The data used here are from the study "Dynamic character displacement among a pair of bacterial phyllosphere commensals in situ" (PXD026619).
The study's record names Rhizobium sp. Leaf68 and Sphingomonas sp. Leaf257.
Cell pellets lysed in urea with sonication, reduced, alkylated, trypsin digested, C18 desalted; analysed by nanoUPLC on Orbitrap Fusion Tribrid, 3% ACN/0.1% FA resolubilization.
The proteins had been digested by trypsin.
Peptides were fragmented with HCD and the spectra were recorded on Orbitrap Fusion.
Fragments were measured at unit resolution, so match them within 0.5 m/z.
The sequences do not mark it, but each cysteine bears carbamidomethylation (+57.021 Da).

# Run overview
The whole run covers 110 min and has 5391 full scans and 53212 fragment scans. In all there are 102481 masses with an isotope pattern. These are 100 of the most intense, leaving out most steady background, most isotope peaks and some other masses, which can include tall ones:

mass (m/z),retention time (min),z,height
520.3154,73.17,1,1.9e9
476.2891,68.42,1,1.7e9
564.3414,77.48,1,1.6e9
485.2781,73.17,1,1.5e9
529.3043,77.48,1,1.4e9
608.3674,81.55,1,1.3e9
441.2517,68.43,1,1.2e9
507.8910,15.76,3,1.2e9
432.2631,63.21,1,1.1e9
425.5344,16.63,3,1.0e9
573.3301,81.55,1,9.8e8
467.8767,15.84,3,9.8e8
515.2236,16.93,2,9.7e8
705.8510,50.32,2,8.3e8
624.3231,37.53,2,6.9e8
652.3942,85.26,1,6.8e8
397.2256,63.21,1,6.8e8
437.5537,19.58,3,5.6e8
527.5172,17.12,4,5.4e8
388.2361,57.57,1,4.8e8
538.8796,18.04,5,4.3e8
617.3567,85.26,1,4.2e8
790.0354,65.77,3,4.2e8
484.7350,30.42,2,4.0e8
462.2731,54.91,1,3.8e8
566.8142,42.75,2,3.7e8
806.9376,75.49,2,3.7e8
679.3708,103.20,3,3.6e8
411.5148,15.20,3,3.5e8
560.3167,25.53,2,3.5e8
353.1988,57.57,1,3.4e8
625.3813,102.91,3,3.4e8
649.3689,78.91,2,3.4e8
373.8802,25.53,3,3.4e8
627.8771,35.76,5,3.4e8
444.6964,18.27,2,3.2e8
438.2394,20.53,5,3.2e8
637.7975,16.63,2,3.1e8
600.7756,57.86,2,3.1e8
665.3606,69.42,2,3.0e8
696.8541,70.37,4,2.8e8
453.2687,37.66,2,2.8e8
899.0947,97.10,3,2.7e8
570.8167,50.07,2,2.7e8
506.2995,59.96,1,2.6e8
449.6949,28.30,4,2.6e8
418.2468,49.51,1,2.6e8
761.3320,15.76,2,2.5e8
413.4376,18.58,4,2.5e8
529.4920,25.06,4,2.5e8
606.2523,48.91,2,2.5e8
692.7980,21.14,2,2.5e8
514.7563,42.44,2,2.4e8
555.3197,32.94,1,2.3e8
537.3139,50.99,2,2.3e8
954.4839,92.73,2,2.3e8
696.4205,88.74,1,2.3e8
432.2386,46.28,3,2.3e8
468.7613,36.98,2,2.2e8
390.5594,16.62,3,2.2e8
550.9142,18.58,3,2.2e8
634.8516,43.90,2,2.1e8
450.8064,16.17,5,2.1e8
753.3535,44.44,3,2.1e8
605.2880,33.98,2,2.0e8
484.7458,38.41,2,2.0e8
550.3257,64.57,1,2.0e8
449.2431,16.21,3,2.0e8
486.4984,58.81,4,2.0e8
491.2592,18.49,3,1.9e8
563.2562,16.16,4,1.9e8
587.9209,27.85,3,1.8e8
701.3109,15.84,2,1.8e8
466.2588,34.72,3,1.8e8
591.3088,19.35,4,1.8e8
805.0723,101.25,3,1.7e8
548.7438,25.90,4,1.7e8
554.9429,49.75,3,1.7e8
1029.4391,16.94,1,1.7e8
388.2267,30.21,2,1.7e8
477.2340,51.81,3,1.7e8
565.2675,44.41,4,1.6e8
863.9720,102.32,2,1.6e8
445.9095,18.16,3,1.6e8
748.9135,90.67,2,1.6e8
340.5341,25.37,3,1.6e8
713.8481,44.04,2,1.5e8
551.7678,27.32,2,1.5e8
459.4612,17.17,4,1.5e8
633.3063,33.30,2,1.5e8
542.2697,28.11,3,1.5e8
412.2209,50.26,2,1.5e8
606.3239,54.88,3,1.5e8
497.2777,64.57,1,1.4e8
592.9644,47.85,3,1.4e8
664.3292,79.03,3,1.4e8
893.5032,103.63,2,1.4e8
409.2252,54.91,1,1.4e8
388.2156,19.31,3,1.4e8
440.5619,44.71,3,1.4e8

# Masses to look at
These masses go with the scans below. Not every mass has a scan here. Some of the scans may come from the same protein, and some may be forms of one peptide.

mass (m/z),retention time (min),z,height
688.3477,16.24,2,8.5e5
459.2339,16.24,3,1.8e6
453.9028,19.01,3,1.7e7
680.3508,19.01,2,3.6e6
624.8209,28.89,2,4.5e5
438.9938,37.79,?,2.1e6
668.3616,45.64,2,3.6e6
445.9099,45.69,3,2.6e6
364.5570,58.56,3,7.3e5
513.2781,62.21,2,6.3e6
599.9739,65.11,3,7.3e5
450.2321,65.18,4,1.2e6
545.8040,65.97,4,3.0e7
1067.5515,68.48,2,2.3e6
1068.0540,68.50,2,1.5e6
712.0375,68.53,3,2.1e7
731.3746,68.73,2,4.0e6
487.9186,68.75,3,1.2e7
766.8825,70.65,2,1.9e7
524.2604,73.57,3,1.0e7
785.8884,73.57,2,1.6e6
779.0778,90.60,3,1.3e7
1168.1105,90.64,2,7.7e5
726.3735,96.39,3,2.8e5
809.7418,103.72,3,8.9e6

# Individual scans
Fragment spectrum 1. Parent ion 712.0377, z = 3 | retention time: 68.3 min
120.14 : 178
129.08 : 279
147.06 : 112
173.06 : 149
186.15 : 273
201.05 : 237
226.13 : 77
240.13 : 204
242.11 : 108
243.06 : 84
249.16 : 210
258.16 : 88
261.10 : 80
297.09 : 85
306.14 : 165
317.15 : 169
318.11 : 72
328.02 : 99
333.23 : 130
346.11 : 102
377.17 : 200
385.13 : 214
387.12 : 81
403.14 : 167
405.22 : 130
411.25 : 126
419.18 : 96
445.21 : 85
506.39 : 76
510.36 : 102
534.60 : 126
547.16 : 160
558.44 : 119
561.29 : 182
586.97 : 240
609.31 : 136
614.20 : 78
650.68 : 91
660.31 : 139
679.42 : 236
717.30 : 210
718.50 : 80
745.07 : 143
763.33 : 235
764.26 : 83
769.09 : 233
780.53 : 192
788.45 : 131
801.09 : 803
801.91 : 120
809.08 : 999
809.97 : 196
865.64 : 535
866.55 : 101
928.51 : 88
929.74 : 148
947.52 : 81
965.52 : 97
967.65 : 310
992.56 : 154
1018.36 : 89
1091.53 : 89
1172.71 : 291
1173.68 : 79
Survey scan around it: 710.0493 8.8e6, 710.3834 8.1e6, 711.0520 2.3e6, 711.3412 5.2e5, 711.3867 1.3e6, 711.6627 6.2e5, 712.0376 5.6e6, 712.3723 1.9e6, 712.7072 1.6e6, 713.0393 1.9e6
Top candidate: VTGFLGAMGKPQAISEAEATR (near certain, 99%)
Source protein: Transcription termination/antitermination protein NusG (nusG, A0ABU5LRY9, Sphingomonas sanguinis)
Peak labels:
547.16: y5
763.33: y7
947.52: y9
1172.71: y11
586.97: y11++
650.68: y12++
679.42: y13++
745.07: y14++
780.53: y15++
809.08: y16++
865.64: y17++
967.65: y19++
1018.36: y20++
201.05: b2
405.22: b4
240.13: b3-H2O
387.12: b4-H2O
173.06: a2
258.16: b3 or y2-H2O
120.14: F immonium
764.26: y7 iso1
1173.68: y11 iso1

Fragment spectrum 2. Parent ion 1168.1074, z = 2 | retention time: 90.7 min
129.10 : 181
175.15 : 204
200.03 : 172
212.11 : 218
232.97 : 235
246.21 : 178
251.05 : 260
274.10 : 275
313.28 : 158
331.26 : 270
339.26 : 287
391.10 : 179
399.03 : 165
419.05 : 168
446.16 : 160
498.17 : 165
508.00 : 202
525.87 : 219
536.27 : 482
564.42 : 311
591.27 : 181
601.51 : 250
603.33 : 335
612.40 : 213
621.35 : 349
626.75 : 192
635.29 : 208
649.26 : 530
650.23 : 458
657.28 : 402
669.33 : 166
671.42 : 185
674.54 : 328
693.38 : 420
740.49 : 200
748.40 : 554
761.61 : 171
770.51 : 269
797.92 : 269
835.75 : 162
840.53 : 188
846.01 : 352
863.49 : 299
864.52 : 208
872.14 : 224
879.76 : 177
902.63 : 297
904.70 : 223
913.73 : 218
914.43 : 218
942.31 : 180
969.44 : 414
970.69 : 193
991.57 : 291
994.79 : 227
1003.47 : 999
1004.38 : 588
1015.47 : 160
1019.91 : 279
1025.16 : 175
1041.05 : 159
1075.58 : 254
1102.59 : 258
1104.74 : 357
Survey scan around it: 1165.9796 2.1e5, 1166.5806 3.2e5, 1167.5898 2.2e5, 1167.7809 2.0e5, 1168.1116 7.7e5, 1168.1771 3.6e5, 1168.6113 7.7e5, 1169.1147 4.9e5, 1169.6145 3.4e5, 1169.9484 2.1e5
Top candidate: LGLDHLVDQIEVPTETVTEAR (near certain, 99%)
Source protein: Transcription termination/antitermination protein NusG (nusG, A0ABU5LRY9, Sphingomonas sanguinis)
Peak labels:
175.15: y1
246.21: y2
1003.47: y9
1102.59: y10
969.44: y17++
536.27: b5
649.26: b6
748.40: b7
863.49: b8
991.57: b9
621.35: a6
864.52: b8 iso1
1004.38: y9 iso1

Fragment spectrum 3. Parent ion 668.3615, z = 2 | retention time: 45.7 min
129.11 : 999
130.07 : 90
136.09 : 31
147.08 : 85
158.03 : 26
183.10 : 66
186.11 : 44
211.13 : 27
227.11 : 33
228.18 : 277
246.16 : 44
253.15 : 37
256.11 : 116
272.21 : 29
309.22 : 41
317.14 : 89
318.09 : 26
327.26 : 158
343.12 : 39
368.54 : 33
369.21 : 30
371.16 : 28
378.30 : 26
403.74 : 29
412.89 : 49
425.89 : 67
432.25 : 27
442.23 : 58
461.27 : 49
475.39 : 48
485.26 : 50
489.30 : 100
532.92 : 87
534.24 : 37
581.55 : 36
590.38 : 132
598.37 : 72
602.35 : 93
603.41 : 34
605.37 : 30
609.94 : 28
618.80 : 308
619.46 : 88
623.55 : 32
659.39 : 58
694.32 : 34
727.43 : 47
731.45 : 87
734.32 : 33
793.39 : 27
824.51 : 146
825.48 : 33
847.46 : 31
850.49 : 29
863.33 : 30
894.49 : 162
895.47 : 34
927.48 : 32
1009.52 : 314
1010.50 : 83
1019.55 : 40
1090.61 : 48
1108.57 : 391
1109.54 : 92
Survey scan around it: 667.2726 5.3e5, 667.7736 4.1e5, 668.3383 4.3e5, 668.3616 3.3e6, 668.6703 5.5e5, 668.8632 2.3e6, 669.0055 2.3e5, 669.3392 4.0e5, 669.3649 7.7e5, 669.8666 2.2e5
Top candidate: VKVDYEIGDAVK (near certain, 99%)
Source protein: Transcription termination/antitermination protein NusG (nusG, A0ABU5LRY9, Sphingomonas sanguinis)
Peak labels:
147.08: y1
246.16: y2
317.14: y3
432.25: y4
489.30: y5
602.35: y6
731.45: y7
894.49: y8
1009.52: y9
1108.57: y10
618.80: y11++
228.18: b2
327.26: b3
442.23: b4
605.37: b5
734.32: b6
847.46: b7
1019.55: b9
129.11: y1-H2O
211.13: b2-NH3
309.22: b3-H2O
659.39: precursor-H2O++
136.09: Y immonium
603.41: y6 iso1
895.47: y8 iso1
1010.50: y9 iso1
1109.54: y10 iso1

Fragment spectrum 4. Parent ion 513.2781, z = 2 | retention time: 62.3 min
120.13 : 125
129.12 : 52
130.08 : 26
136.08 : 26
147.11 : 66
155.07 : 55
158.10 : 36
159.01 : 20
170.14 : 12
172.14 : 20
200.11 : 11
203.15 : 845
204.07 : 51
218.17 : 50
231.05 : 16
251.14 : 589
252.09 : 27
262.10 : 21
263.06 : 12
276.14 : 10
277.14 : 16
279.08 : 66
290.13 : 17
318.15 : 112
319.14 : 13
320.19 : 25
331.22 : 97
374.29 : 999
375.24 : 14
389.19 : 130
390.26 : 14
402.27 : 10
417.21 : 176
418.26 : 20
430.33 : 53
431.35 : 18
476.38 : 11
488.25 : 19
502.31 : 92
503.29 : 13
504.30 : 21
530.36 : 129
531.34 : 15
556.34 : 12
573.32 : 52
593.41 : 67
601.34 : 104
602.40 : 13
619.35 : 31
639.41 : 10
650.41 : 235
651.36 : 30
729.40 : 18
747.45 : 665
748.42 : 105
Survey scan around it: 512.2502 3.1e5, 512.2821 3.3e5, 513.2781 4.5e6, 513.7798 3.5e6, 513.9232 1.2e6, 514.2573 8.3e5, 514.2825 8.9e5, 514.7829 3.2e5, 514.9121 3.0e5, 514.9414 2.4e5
Top candidate: FMPGYVLAK (near certain, 99%)
Source protein: Transcription termination/antitermination protein NusG (nusG, A0ABU5LRY9, Sphingomonas sanguinis)
Peak labels:
147.11: y1
218.17: y2
331.22: y3
430.33: y4
593.41: y5
650.41: y6
747.45: y7
374.29: y7++
279.08: b2
129.12: y1-H2O
262.10: b2-NH3
251.14: a2
504.30: precursor-H2O++
136.08: Y immonium
431.35: y4 iso1
651.36: y6 iso1
748.42: y7 iso1

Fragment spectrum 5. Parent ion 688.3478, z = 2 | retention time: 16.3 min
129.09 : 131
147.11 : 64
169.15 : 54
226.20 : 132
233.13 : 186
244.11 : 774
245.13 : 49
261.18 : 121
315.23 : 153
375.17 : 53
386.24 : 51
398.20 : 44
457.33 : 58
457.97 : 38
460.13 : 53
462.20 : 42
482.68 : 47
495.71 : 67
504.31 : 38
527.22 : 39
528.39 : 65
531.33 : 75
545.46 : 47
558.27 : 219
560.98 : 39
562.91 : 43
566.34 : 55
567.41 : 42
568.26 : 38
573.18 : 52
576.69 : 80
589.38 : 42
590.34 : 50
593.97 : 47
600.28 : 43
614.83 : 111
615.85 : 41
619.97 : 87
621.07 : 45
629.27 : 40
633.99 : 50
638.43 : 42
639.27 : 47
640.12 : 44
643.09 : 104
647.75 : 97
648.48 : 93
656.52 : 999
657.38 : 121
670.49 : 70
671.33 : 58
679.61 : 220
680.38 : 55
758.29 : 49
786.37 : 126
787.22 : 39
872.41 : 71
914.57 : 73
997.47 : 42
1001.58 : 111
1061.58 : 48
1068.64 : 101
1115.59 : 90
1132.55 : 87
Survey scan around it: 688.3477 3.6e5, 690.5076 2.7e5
Top candidate: M(+15.99)LNSKEEAAAAPK (near certain, 99%)
Source protein: Transcription termination/antitermination protein NusG (nusG, A0ABU5LRY9, Sphingomonas sanguinis)
Peak labels:
147.11: y1
244.11: y2
315.23: y3
386.24: y4
457.33: y5
528.39: y6
657.38: y7
786.37: y8
914.57: y9
457.97: y9++
1001.58: y10
1115.59: y11
558.27: y11++
614.83: y12++
261.18: b2
375.17: b3
462.20: b4
590.34: b5
1061.58: b10
1132.55: b11
129.09: y1-H2O
226.20: y2-H2O
639.27: y7-H2O
233.13: a2
679.61: precursor-H2O++
787.22: y8 iso1

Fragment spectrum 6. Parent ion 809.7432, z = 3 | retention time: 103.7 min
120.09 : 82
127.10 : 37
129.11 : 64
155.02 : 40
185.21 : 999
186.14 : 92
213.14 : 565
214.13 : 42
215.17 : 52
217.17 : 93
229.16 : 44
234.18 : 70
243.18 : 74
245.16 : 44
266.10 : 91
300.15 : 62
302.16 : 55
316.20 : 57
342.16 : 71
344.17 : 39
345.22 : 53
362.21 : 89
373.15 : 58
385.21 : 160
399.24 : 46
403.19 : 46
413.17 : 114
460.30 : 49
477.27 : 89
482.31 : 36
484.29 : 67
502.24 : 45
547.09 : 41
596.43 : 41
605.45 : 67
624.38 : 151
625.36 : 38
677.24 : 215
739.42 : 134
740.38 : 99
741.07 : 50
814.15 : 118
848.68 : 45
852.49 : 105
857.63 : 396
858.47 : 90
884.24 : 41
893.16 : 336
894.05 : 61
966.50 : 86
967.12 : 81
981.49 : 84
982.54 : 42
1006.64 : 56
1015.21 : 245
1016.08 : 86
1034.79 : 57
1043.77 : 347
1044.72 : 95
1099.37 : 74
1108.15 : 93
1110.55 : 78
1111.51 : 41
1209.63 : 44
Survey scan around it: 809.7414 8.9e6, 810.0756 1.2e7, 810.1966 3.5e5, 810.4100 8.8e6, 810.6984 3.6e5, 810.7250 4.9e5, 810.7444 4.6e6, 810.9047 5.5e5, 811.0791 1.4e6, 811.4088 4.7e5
Top candidate: VLEGPFASFNGVVEELDFDKSK (near certain, 99%)
Source protein: Transcription termination/antitermination protein NusG (nusG, A0ABU5LRY9, Sphingomonas sanguinis)
Peak labels:
234.18: y2
362.21: y3
477.27: y4
624.38: y5
739.42: y6
852.49: y7
981.49: y8
1110.55: y9
1209.63: y10
605.45: y10++
814.15: y14++
857.63: y15++
893.16: y16++
966.50: y17++
1015.21: y18++
677.24: y18+++
1043.77: y19++
1108.15: y20++
213.14: b2
342.16: b3
399.24: b4
129.11: y1-H2O
217.17: y2-NH3
344.17: y3-H2O
345.22: y3-NH3
460.30: y4-NH3
185.21: a2
120.09: F immonium
982.54: y8 iso1
1111.51: y9 iso1

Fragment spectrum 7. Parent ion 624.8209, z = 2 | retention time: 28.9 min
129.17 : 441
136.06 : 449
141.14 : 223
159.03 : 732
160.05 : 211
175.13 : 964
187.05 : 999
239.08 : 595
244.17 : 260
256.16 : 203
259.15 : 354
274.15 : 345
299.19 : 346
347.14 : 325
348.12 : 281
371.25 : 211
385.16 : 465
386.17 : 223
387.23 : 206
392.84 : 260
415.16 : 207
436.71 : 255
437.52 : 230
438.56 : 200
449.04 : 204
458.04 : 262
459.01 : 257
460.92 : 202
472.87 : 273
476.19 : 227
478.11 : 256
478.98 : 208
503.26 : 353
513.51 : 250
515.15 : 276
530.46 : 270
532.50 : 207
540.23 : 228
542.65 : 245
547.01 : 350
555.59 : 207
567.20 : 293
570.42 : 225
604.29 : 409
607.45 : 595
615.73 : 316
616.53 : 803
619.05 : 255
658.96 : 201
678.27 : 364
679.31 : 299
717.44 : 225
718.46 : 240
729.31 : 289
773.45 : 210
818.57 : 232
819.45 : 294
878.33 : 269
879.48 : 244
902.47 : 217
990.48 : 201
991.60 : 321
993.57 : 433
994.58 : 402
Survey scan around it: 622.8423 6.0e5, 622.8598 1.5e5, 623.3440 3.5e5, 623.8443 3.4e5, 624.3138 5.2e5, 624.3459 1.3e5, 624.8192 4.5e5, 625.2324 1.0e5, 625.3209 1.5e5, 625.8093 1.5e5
Top candidate: VRDSIMAEATR (very likely, 90%)
Source protein: Transcription termination/antitermination protein NusG (nusG, A0ABU5LRY9, Sphingomonas sanguinis)
Peak labels:
175.13: y1
347.14: y3
476.19: y4
547.01: y5
274.15: y5++
678.27: y6
878.33: y8
993.57: y9
256.16: b2
371.25: b3
458.04: b4
773.45: b7
902.47: b8
239.08: b2-NH3
615.73: precursor-H2O++

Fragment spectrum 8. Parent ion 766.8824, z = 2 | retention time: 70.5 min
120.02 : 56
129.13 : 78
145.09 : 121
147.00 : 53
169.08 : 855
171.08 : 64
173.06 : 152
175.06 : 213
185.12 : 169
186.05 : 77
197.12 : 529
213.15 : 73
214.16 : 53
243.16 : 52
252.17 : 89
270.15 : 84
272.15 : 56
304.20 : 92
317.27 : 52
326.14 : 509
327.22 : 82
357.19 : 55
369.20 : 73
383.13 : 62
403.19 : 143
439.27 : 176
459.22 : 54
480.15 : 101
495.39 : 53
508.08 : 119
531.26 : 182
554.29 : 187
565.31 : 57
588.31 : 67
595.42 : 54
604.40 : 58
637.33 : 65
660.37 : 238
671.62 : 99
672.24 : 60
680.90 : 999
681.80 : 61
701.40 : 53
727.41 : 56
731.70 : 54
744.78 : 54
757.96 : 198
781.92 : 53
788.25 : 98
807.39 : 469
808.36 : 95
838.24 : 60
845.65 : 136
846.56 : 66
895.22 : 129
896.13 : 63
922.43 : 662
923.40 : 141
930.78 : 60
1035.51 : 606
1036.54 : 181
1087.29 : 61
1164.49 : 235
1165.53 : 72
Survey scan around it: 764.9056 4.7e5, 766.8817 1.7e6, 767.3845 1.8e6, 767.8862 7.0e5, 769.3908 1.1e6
Top candidate: ATPVELDFEQVER (near certain, 99%)
Source protein: Transcription termination/antitermination protein NusG (nusG, A0ABU5LRY9, Sphingomonas sanguinis)
Peak labels:
175.06: y1
304.20: y2
403.19: y3
531.26: y4
660.37: y5
807.39: y6
922.43: y7
1035.51: y8
1164.49: y9
680.90: y11++
173.06: b2
270.15: b3
369.20: b4
252.17: b3-H2O
480.15: b5-H2O
145.09: a2
757.96: precursor-H2O++
120.02: F immonium
808.36: y6 iso1
923.40: y7 iso1
1036.54: y8 iso1
1165.53: y9 iso1

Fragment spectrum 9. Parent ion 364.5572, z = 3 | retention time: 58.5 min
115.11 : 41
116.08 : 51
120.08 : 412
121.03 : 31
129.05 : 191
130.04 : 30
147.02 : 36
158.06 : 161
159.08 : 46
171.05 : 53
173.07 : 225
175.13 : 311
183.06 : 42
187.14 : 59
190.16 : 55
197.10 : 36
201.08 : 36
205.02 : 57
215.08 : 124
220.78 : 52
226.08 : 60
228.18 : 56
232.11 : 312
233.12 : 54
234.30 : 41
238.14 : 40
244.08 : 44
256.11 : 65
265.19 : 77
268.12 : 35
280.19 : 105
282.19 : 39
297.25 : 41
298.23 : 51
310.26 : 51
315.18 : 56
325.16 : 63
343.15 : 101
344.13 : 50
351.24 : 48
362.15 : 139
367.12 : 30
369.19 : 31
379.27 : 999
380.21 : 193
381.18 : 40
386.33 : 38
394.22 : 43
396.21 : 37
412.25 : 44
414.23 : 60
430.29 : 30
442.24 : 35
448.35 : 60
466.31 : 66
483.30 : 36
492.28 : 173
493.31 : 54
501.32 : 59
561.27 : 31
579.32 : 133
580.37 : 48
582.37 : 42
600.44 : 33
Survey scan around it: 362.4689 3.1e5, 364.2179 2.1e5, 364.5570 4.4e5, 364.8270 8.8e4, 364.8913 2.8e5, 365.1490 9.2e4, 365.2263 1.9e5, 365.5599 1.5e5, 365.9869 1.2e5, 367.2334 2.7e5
Top candidate: VKVSVSIFGR (near certain, 99%)
Source protein: Transcription termination/antitermination protein NusG (nusG, A0ABU5LRY9, Sphingomonas sanguinis)
Peak labels:
175.13: y1
232.11: y2
379.27: y3
492.28: y4
579.32: y5
228.18: b2
414.23: b4
600.44: b6
158.06: y1-NH3
215.08: y2-NH3
362.15: y3-NH3
120.08: F immonium
380.21: y3 iso1
493.31: y4 iso1
580.37: y5 iso1

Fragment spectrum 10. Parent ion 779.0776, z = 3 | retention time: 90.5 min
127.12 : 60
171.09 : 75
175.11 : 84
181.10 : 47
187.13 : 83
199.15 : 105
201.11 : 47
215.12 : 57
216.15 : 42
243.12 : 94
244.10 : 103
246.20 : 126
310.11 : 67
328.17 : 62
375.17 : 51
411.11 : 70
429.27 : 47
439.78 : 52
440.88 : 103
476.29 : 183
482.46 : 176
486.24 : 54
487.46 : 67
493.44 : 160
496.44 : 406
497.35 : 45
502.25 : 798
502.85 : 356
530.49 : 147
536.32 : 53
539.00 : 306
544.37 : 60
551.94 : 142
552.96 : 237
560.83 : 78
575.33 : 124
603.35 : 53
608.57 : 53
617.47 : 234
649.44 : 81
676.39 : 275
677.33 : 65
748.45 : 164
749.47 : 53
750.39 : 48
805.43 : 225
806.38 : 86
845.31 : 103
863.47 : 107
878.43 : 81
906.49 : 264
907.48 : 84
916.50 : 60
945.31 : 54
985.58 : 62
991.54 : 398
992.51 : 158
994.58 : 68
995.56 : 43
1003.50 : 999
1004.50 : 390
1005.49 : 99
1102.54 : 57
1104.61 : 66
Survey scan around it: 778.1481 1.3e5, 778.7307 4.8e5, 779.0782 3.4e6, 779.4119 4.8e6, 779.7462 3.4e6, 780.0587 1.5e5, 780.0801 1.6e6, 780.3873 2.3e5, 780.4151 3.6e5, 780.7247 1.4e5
Same neutral mass as scan 2, at another charge and at about the same time. The peaks in common include scan 2's b5, b6, b7, b8, b9, y1, y2 and y9.
Top candidate: LGLDHLVDQIEVPTETVTEAR (near certain, 99%)
Source protein: Transcription termination/antitermination protein NusG (nusG, A0ABU5LRY9, Sphingomonas sanguinis)
Peak labels:
175.11: y1
246.20: y2
375.17: y3
476.29: y4
575.33: y5
676.39: y6
805.43: y7
906.49: y8
1003.50: y9
502.25: y9++
551.94: y10++
171.09: b2
536.32: b5
649.44: b6
748.45: b7
863.47: b8
991.54: b9
496.44: b9++
1104.61: b10
552.96: b10++
617.47: b11++
985.58: y9-H2O
677.33: y6 iso1
749.47: b7 iso1
806.38: y7 iso1
907.48: y8 iso1
992.51: b9 iso1
1004.50: y9 iso1

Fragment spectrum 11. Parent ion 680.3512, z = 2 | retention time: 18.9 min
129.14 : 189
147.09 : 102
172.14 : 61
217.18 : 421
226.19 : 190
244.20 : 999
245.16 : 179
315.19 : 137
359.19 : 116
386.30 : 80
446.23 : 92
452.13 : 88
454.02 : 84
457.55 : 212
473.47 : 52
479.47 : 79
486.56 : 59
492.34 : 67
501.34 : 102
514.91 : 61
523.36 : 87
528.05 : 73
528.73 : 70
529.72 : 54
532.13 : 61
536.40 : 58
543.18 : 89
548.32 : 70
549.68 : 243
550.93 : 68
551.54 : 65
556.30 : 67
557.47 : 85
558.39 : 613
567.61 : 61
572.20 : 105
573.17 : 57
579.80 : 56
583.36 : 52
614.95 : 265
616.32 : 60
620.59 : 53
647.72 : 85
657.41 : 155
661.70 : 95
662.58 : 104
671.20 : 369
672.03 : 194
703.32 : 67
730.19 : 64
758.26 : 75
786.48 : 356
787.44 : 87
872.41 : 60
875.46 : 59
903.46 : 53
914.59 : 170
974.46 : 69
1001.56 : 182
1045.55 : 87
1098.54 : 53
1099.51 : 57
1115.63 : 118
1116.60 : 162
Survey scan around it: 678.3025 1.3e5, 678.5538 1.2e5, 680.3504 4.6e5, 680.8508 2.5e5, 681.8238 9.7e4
Relative to scan 5, the neutral mass is about 15.99 Da lighter. Shared peaks include that scan's y4, y7, y8, y9, y10, y11, y11++ and y12++. Shifted by that mass: scan 5's b2 to 245.16, b3 to 359.19, b4 to 446.23, b10 to 1045.55, b11 to 1116.60.
Top candidate: MLNSKEEAAAAPK (near certain, 99%)
Source protein: Transcription termination/antitermination protein NusG (nusG, A0ABU5LRY9, Sphingomonas sanguinis)
Peak labels:
147.09: y1
244.20: y2
315.19: y3
386.30: y4
657.41: y7
786.48: y8
914.59: y9
1001.56: y10
501.34: y10++
1115.63: y11
558.39: y11++
614.95: y12++
245.16: b2
359.19: b3
446.23: b4
703.32: b6
903.46: b8
974.46: b9
1045.55: b10
523.36: b10++
1116.60: b11
129.14: y1-H2O
226.19: y2-H2O
556.30: b5-H2O
1099.51: b11-NH3
217.18: a2
875.46: a8
671.20: precursor-H2O++
787.44: y8 iso1

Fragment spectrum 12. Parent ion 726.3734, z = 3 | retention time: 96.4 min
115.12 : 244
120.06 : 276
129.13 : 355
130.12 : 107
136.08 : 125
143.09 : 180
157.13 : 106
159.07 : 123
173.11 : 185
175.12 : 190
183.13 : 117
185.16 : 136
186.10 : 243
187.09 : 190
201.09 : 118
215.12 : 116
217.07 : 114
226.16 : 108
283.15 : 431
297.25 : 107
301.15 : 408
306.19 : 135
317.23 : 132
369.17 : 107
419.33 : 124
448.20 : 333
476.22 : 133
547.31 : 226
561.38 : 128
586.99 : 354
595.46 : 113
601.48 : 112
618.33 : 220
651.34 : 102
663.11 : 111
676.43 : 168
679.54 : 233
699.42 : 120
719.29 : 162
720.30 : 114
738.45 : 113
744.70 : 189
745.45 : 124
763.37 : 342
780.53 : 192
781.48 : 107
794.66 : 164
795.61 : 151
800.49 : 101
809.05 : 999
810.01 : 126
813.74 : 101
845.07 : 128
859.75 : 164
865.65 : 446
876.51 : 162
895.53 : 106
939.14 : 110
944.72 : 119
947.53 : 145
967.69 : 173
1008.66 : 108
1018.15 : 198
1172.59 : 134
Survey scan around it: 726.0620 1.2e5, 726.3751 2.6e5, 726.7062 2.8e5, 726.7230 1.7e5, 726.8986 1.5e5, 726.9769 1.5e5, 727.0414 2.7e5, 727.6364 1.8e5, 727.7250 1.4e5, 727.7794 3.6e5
Relative to scan 1, this peptide measures about 43.01 Da heavier. Recurring here: scan 1's y11, y11++, y13++, y15++, y16++, y17++, y19++ and y20++. Moved by the same mass: that scan's b4 to 448.20.
Top candidate: (+43.01)-VTGFLGAMGKPQAISEAEATR (very likely, 85%)
Source protein: Transcription termination/antitermination protein NusG (nusG, A0ABU5LRY9, Sphingomonas sanguinis)
Peak labels:
175.12: y1
476.22: y4
547.31: y5
676.43: y6
763.37: y7
876.51: y8
947.53: y9
1172.59: y11
586.99: y11++
679.54: y13++
780.53: y15++
809.05: y16++
865.65: y17++
939.14: y18++
967.69: y19++
1018.15: y20++
143.09: b1
301.15: b3
448.20: b4
561.38: b5
618.33: b6
157.13: y1-H2O
226.16: b2-H2O
283.15: b3-H2O
115.12: a1
651.34: b13++ or y12++
120.06: F immonium

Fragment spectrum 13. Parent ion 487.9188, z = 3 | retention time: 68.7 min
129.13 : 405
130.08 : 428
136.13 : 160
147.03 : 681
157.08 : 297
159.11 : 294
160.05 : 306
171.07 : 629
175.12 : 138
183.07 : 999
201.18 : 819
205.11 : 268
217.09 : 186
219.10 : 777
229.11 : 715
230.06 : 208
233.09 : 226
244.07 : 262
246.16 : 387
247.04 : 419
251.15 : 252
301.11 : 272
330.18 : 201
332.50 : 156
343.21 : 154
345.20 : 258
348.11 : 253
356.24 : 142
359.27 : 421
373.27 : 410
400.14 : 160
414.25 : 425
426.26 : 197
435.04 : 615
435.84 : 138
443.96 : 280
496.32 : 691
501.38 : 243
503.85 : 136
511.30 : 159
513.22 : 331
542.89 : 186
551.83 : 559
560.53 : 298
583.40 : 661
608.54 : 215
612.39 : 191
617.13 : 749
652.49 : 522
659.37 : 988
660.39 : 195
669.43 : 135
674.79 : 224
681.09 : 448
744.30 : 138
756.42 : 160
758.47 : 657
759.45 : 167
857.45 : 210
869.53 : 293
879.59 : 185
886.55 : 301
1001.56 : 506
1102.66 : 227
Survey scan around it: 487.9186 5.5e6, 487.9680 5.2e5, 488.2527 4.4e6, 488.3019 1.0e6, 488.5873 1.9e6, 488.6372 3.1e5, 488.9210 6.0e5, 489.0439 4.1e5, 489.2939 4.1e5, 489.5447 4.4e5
Top candidate: LDMTDQVYHLVK (near certain, 99%)
Source protein: Transcription termination/antitermination protein NusG (nusG, A0ABU5LRY9, Sphingomonas sanguinis)
Peak labels:
147.03: y1
246.16: y2
359.27: y3
496.32: y4
659.37: y5
330.18: y5++
758.47: y6
886.55: y7
443.96: y7++
1001.56: y8
501.38: y8++
1102.66: y9
551.83: y9++
617.13: y10++
674.79: y11++
229.11: b2
129.13: y1-H2O
542.89: y9-H2O++
201.18: a2
608.54: y10-H2O++ or b10++
136.13: Y immonium
660.39: y5 iso1
759.45: y6 iso1

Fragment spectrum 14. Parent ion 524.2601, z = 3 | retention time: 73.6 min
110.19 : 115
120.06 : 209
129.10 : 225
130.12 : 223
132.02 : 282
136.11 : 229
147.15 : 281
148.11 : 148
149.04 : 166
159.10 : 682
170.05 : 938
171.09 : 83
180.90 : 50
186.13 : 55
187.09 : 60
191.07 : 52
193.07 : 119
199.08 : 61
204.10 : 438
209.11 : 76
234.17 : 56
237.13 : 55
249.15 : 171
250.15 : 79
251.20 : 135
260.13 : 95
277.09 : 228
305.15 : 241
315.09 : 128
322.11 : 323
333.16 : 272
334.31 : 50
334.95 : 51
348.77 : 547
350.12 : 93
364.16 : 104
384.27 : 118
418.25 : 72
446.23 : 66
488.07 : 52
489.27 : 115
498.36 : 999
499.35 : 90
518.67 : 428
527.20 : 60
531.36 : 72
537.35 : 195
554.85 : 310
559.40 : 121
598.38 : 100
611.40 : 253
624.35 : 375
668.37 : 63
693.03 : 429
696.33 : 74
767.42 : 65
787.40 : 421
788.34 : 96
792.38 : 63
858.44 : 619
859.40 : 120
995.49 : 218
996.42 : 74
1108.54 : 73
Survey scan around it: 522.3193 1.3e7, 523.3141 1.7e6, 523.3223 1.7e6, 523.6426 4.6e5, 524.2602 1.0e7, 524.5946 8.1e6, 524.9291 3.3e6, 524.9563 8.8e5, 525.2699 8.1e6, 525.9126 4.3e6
Top candidate: WYIIHAYSGFEGK (near certain, 99%)
Source protein: Transcription termination/antitermination protein NusG (nusG, A0ABU5LRY9, Sphingomonas sanguinis)
Peak labels:
147.15: y1
204.10: y2
333.16: y3
537.35: y5
624.35: y6
787.40: y7
858.44: y8
995.49: y9
498.36: y9++
1108.54: y10
554.85: y10++
611.40: y11++
693.03: y12++
350.12: b2
129.10: y1-H2O
186.13: y2-H2O
187.09: y2-NH3
489.27: y9-H2O++
322.11: a2
518.67: precursor-H2O+++
110.19: H immonium
120.06: F immonium
136.11: Y immonium
159.10: W immonium
788.34: y7 iso1
859.40: y8 iso1
996.42: y9 iso1

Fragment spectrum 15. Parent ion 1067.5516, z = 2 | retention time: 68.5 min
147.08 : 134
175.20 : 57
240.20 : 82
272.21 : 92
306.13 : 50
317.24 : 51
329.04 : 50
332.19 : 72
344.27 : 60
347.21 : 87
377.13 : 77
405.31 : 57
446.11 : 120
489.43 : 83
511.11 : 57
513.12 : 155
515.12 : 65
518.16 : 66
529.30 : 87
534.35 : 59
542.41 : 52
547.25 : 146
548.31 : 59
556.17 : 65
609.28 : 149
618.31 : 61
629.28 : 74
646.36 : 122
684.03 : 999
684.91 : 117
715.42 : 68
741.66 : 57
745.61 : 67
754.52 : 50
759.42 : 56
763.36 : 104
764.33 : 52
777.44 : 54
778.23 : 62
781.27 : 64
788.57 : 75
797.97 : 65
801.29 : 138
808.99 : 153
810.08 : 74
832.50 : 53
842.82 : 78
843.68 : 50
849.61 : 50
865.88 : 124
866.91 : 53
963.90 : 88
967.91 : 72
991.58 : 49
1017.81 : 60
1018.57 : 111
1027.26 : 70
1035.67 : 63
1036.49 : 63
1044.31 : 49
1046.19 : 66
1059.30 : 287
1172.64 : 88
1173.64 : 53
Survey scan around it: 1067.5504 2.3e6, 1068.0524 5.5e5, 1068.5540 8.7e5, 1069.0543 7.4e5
The same neutral mass as scan 1, at another charge and at about the same time. Shared peaks include scan 1's b4, y5, y7, y11, y16++ and y17++.
Top candidate: VTGFLGAMGKPQAISEAEATR (near certain, 99%)
Source protein: Transcription termination/antitermination protein NusG (nusG, A0ABU5LRY9, Sphingomonas sanguinis)
Peak labels:
175.20: y1
347.21: y3
547.25: y5
763.36: y7
1172.64: y11
808.99: y16++
865.88: y17++
405.31: b4
518.16: b5
646.36: b7
777.44: b8
240.20: b3-H2O
759.42: b8-H2O
377.13: a4
618.31: a7
529.30: y5-H2O or y10-H2O++
1059.30: precursor-NH3++
548.31: y5 iso1
764.33: y7 iso1
1173.64: y11 iso1

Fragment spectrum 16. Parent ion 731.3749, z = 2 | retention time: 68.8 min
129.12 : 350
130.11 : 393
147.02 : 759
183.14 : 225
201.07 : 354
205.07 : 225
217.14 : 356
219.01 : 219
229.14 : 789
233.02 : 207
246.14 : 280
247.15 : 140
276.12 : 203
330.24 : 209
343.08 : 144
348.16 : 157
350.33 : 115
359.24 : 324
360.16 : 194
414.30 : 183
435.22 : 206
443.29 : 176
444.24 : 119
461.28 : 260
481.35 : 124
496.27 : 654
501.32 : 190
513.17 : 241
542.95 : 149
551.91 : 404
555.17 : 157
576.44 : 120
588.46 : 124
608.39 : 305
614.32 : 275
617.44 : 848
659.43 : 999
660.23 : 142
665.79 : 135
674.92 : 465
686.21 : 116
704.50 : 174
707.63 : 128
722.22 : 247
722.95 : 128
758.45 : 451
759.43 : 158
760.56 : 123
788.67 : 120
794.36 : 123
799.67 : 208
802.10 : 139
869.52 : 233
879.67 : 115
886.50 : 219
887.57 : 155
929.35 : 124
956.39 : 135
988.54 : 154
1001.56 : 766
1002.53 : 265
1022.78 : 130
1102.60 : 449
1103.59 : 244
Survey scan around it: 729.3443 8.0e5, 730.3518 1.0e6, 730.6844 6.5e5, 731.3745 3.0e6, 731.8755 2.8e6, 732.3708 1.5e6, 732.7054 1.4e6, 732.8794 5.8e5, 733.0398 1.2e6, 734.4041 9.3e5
Same neutral mass as scan 13, at another charge and at about the same time. The peaks in common include that scan's y6, y7, y8, y8++, y9, y9++, y10++ and y11++.
Top candidate: LDMTDQVYHLVK (near certain, 99%)
Source protein: Transcription termination/antitermination protein NusG (nusG, A0ABU5LRY9, Sphingomonas sanguinis)
Peak labels:
147.02: y1
246.14: y2
359.24: y3
496.27: y4
659.43: y5
758.45: y6
886.50: y7
1001.56: y8
501.32: y8++
1102.60: y9
551.91: y9++
617.44: y10++
674.92: y11++
229.14: b2
360.16: b3
461.28: b4
129.12: y1-H2O
130.11: y1-NH3
869.52: y7-NH3
443.29: b4-H2O
686.21: b6-H2O
201.07: a2
759.43: y6 iso1
887.57: y7 iso1
1002.53: y8 iso1

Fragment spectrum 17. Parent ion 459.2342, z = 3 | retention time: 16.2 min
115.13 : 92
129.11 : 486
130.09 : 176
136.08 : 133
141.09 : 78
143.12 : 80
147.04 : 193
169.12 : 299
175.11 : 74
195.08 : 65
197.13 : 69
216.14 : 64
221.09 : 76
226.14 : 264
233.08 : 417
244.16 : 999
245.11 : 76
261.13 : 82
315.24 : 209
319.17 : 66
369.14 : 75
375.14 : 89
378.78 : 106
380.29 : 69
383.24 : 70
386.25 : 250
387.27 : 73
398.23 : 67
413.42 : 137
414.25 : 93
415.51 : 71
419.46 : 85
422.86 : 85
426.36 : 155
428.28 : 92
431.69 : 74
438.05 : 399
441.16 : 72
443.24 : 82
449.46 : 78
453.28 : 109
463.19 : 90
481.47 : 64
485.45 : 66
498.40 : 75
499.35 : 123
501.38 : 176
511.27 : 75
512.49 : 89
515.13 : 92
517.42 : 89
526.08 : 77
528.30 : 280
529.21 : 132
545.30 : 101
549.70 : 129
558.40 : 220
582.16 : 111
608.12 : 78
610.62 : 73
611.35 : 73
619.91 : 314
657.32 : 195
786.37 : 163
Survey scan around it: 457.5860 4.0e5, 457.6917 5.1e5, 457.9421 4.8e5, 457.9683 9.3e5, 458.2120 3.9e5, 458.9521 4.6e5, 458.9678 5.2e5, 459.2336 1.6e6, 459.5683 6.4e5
Same neutral mass as scan 5, at another charge and at about the same time. Recurring here: that scan's b3, y1, y2, y3, y4, y6, y7 and y8.
Top candidate: M(+15.99)LNSKEEAAAAPK (near certain, 99%)
Source protein: Transcription termination/antitermination protein NusG (nusG, A0ABU5LRY9, Sphingomonas sanguinis)
Peak labels:
147.04: y1
244.16: y2
315.24: y3
386.25: y4
528.30: y6
657.32: y7
786.37: y8
501.38: y10++
261.13: b2
375.14: b3
129.11: y1-H2O
226.14: y2-H2O
511.27: y6-NH3
233.08: a2
453.28: precursor-H2O+++
387.27: y4 iso1
529.21: y6 iso1

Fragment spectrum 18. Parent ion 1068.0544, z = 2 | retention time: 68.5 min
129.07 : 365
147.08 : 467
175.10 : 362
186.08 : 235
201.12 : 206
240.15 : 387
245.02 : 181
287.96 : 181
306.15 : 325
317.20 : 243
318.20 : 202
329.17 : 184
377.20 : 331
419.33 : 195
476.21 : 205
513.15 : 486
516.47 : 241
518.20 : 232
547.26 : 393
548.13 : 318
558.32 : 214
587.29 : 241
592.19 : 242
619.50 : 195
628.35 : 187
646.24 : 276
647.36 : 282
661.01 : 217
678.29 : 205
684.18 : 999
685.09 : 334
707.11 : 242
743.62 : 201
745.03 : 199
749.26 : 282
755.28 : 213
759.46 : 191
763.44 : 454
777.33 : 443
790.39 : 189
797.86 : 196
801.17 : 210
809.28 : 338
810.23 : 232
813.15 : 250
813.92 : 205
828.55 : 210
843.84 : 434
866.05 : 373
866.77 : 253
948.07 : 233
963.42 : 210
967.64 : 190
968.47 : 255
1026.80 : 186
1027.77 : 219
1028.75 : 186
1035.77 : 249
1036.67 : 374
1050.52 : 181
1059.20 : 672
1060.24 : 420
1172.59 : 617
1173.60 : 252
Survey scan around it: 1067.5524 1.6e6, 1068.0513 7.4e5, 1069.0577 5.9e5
Top candidate: VTGFLGAMGKPQAISEAEATR isolated at M+1 (near certain, 99%)
Source protein: Transcription termination/antitermination protein NusG (nusG, A0ABU5LRY9, Sphingomonas sanguinis)
Peak labels:
175.10: y1
476.21: y4
547.26: y5
763.44: y7
1172.59: y11
745.03: y14++
809.28: y16++
967.64: y19++
201.12: b2
518.20: b5
646.24: b7
777.33: b8
329.17: y3-H2O
240.15: b3-H2O
628.35: b7-H2O
759.46: b8-H2O
377.20: a4
1173.60: y11 iso1

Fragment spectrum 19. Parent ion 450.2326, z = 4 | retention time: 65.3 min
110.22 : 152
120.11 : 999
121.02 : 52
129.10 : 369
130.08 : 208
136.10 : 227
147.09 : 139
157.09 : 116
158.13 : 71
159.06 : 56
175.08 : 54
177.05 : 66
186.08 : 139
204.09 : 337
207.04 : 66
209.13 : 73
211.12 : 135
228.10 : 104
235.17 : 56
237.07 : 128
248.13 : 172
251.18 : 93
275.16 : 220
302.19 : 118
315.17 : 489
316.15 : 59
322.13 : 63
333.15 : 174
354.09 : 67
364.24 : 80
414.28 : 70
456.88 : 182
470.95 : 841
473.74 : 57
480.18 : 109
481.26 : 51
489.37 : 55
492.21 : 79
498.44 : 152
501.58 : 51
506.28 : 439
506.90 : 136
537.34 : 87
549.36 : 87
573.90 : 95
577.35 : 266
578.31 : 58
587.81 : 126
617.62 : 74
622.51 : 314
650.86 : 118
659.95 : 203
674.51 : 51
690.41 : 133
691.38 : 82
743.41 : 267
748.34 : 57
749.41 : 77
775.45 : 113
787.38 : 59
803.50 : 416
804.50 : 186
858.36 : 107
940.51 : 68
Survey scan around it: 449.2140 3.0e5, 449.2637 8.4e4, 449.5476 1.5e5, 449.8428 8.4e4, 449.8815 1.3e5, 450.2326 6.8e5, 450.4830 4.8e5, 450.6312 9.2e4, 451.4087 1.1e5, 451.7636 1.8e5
Against scan 14, this peptide measures about 227.14 Da heavier. Shared peaks include scan 14's y1, y2, y3, y5, y7, y8 and y9++. Moved by the same mass: that scan's b2 to 577.35 (b4 here).
Top candidate: ARWYIIHAYSGFEGK (near certain, 99%)
Source protein: Transcription termination/antitermination protein NusG (nusG, A0ABU5LRY9, Sphingomonas sanguinis)
Peak labels:
147.09: y1
204.09: y2
333.15: y3
480.18: y4
537.34: y5
787.38: y7
858.36: y8
498.44: y9++
228.10: b2
414.28: b3
577.35: b4
690.41: b5
803.50: b6
940.51: b7
470.95: b7++
506.28: b8++
587.81: b9++
659.95: b11++
129.10: y1-H2O
186.08: y2-H2O
315.17: y3-H2O
211.12: b2-NH3
622.51: b10-H2O++
650.86: b11-H2O++
775.45: a6
110.22: H immonium
120.11: F immonium
136.10: Y immonium
578.31: b4 iso1
804.50: b6 iso1

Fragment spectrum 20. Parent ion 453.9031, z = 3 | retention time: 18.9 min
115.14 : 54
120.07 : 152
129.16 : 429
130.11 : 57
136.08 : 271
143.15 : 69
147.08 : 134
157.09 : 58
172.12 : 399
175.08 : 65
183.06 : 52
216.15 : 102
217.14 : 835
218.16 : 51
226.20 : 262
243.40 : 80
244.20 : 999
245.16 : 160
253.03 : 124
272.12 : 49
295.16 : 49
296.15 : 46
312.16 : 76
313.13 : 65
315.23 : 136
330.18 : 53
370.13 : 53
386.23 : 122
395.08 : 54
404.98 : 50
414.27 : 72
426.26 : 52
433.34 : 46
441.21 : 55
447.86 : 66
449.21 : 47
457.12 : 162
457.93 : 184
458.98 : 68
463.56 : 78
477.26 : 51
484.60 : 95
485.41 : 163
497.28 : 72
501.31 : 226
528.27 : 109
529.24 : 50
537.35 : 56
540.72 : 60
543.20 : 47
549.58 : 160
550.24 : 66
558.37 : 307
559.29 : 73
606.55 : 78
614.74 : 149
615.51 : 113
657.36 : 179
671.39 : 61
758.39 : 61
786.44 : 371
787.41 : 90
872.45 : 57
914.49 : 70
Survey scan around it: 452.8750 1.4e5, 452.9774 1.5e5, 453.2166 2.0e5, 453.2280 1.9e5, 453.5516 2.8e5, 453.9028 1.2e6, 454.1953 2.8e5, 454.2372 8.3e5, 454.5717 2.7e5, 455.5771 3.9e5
The same neutral mass as scan 11, at another charge and at about the same time. The peaks in common include scan 11's y3, y4, y7, y8, y9, y10++, y11++ and y12++.
Top candidate: MLNSKEEAAAAPK (near certain, 99%)
Source protein: Transcription termination/antitermination protein NusG (nusG, A0ABU5LRY9, Sphingomonas sanguinis)
Peak labels:
147.08: y1
244.20: y2
315.23: y3
386.23: y4
528.27: y6
657.36: y7
786.44: y8
914.49: y9
457.93: y9++
501.31: y10++
558.37: y11++
614.74: y12++
129.16: y1-H2O
226.20: y2-H2O
217.14: a2
529.24: y6 iso1
787.41: y8 iso1

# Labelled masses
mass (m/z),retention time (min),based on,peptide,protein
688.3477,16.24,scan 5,M(+15.99)LNSKEEAAAAPK,nusG
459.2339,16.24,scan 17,M(+15.99)LNSKEEAAAAPK,nusG
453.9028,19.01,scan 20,MLNSKEEAAAAPK,nusG
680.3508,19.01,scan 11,MLNSKEEAAAAPK,nusG
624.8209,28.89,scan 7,VRDSIMAEATR,nusG
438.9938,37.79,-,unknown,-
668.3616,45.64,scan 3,VKVDYEIGDAVK,nusG
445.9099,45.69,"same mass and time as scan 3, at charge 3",VKVDYEIGDAVK,nusG
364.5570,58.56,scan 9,VKVSVSIFGR,nusG
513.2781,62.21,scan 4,FMPGYVLAK,nusG
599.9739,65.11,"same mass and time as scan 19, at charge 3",ARWYIIHAYSGFEGK,nusG
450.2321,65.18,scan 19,ARWYIIHAYSGFEGK,nusG
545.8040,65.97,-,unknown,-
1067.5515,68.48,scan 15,VTGFLGAMGKPQAISEAEATR,nusG
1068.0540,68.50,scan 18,VTGFLGAMGKPQAISEAEATR isolated at M+1,nusG
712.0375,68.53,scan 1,VTGFLGAMGKPQAISEAEATR,nusG
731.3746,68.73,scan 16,LDMTDQVYHLVK,nusG
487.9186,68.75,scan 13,LDMTDQVYHLVK,nusG
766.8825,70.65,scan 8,ATPVELDFEQVER,nusG
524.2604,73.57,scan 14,WYIIHAYSGFEGK,nusG
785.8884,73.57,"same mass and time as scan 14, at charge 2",WYIIHAYSGFEGK,nusG
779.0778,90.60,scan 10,LGLDHLVDQIEVPTETVTEAR,nusG
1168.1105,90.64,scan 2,LGLDHLVDQIEVPTETVTEAR,nusG
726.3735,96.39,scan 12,(+43.01)-VTGFLGAMGKPQAISEAEATR,nusG
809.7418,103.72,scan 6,VLEGPFASFNGVVEELDFDKSK,nusG

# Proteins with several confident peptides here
- Scans 1, 2, 3, 4, 5, 6, 7, 8, 9, 10, 11, 12, 13, 14, 15, 16, 17, 18, 19 and 20: 12 peptides of Transcription termination/antitermination protein NusG (nusG, A0ABU5LRY9, Sphingomonas sanguinis). These scans cover residues 2-48, 59-79, 84-117 and 120-176 of its 178 residues.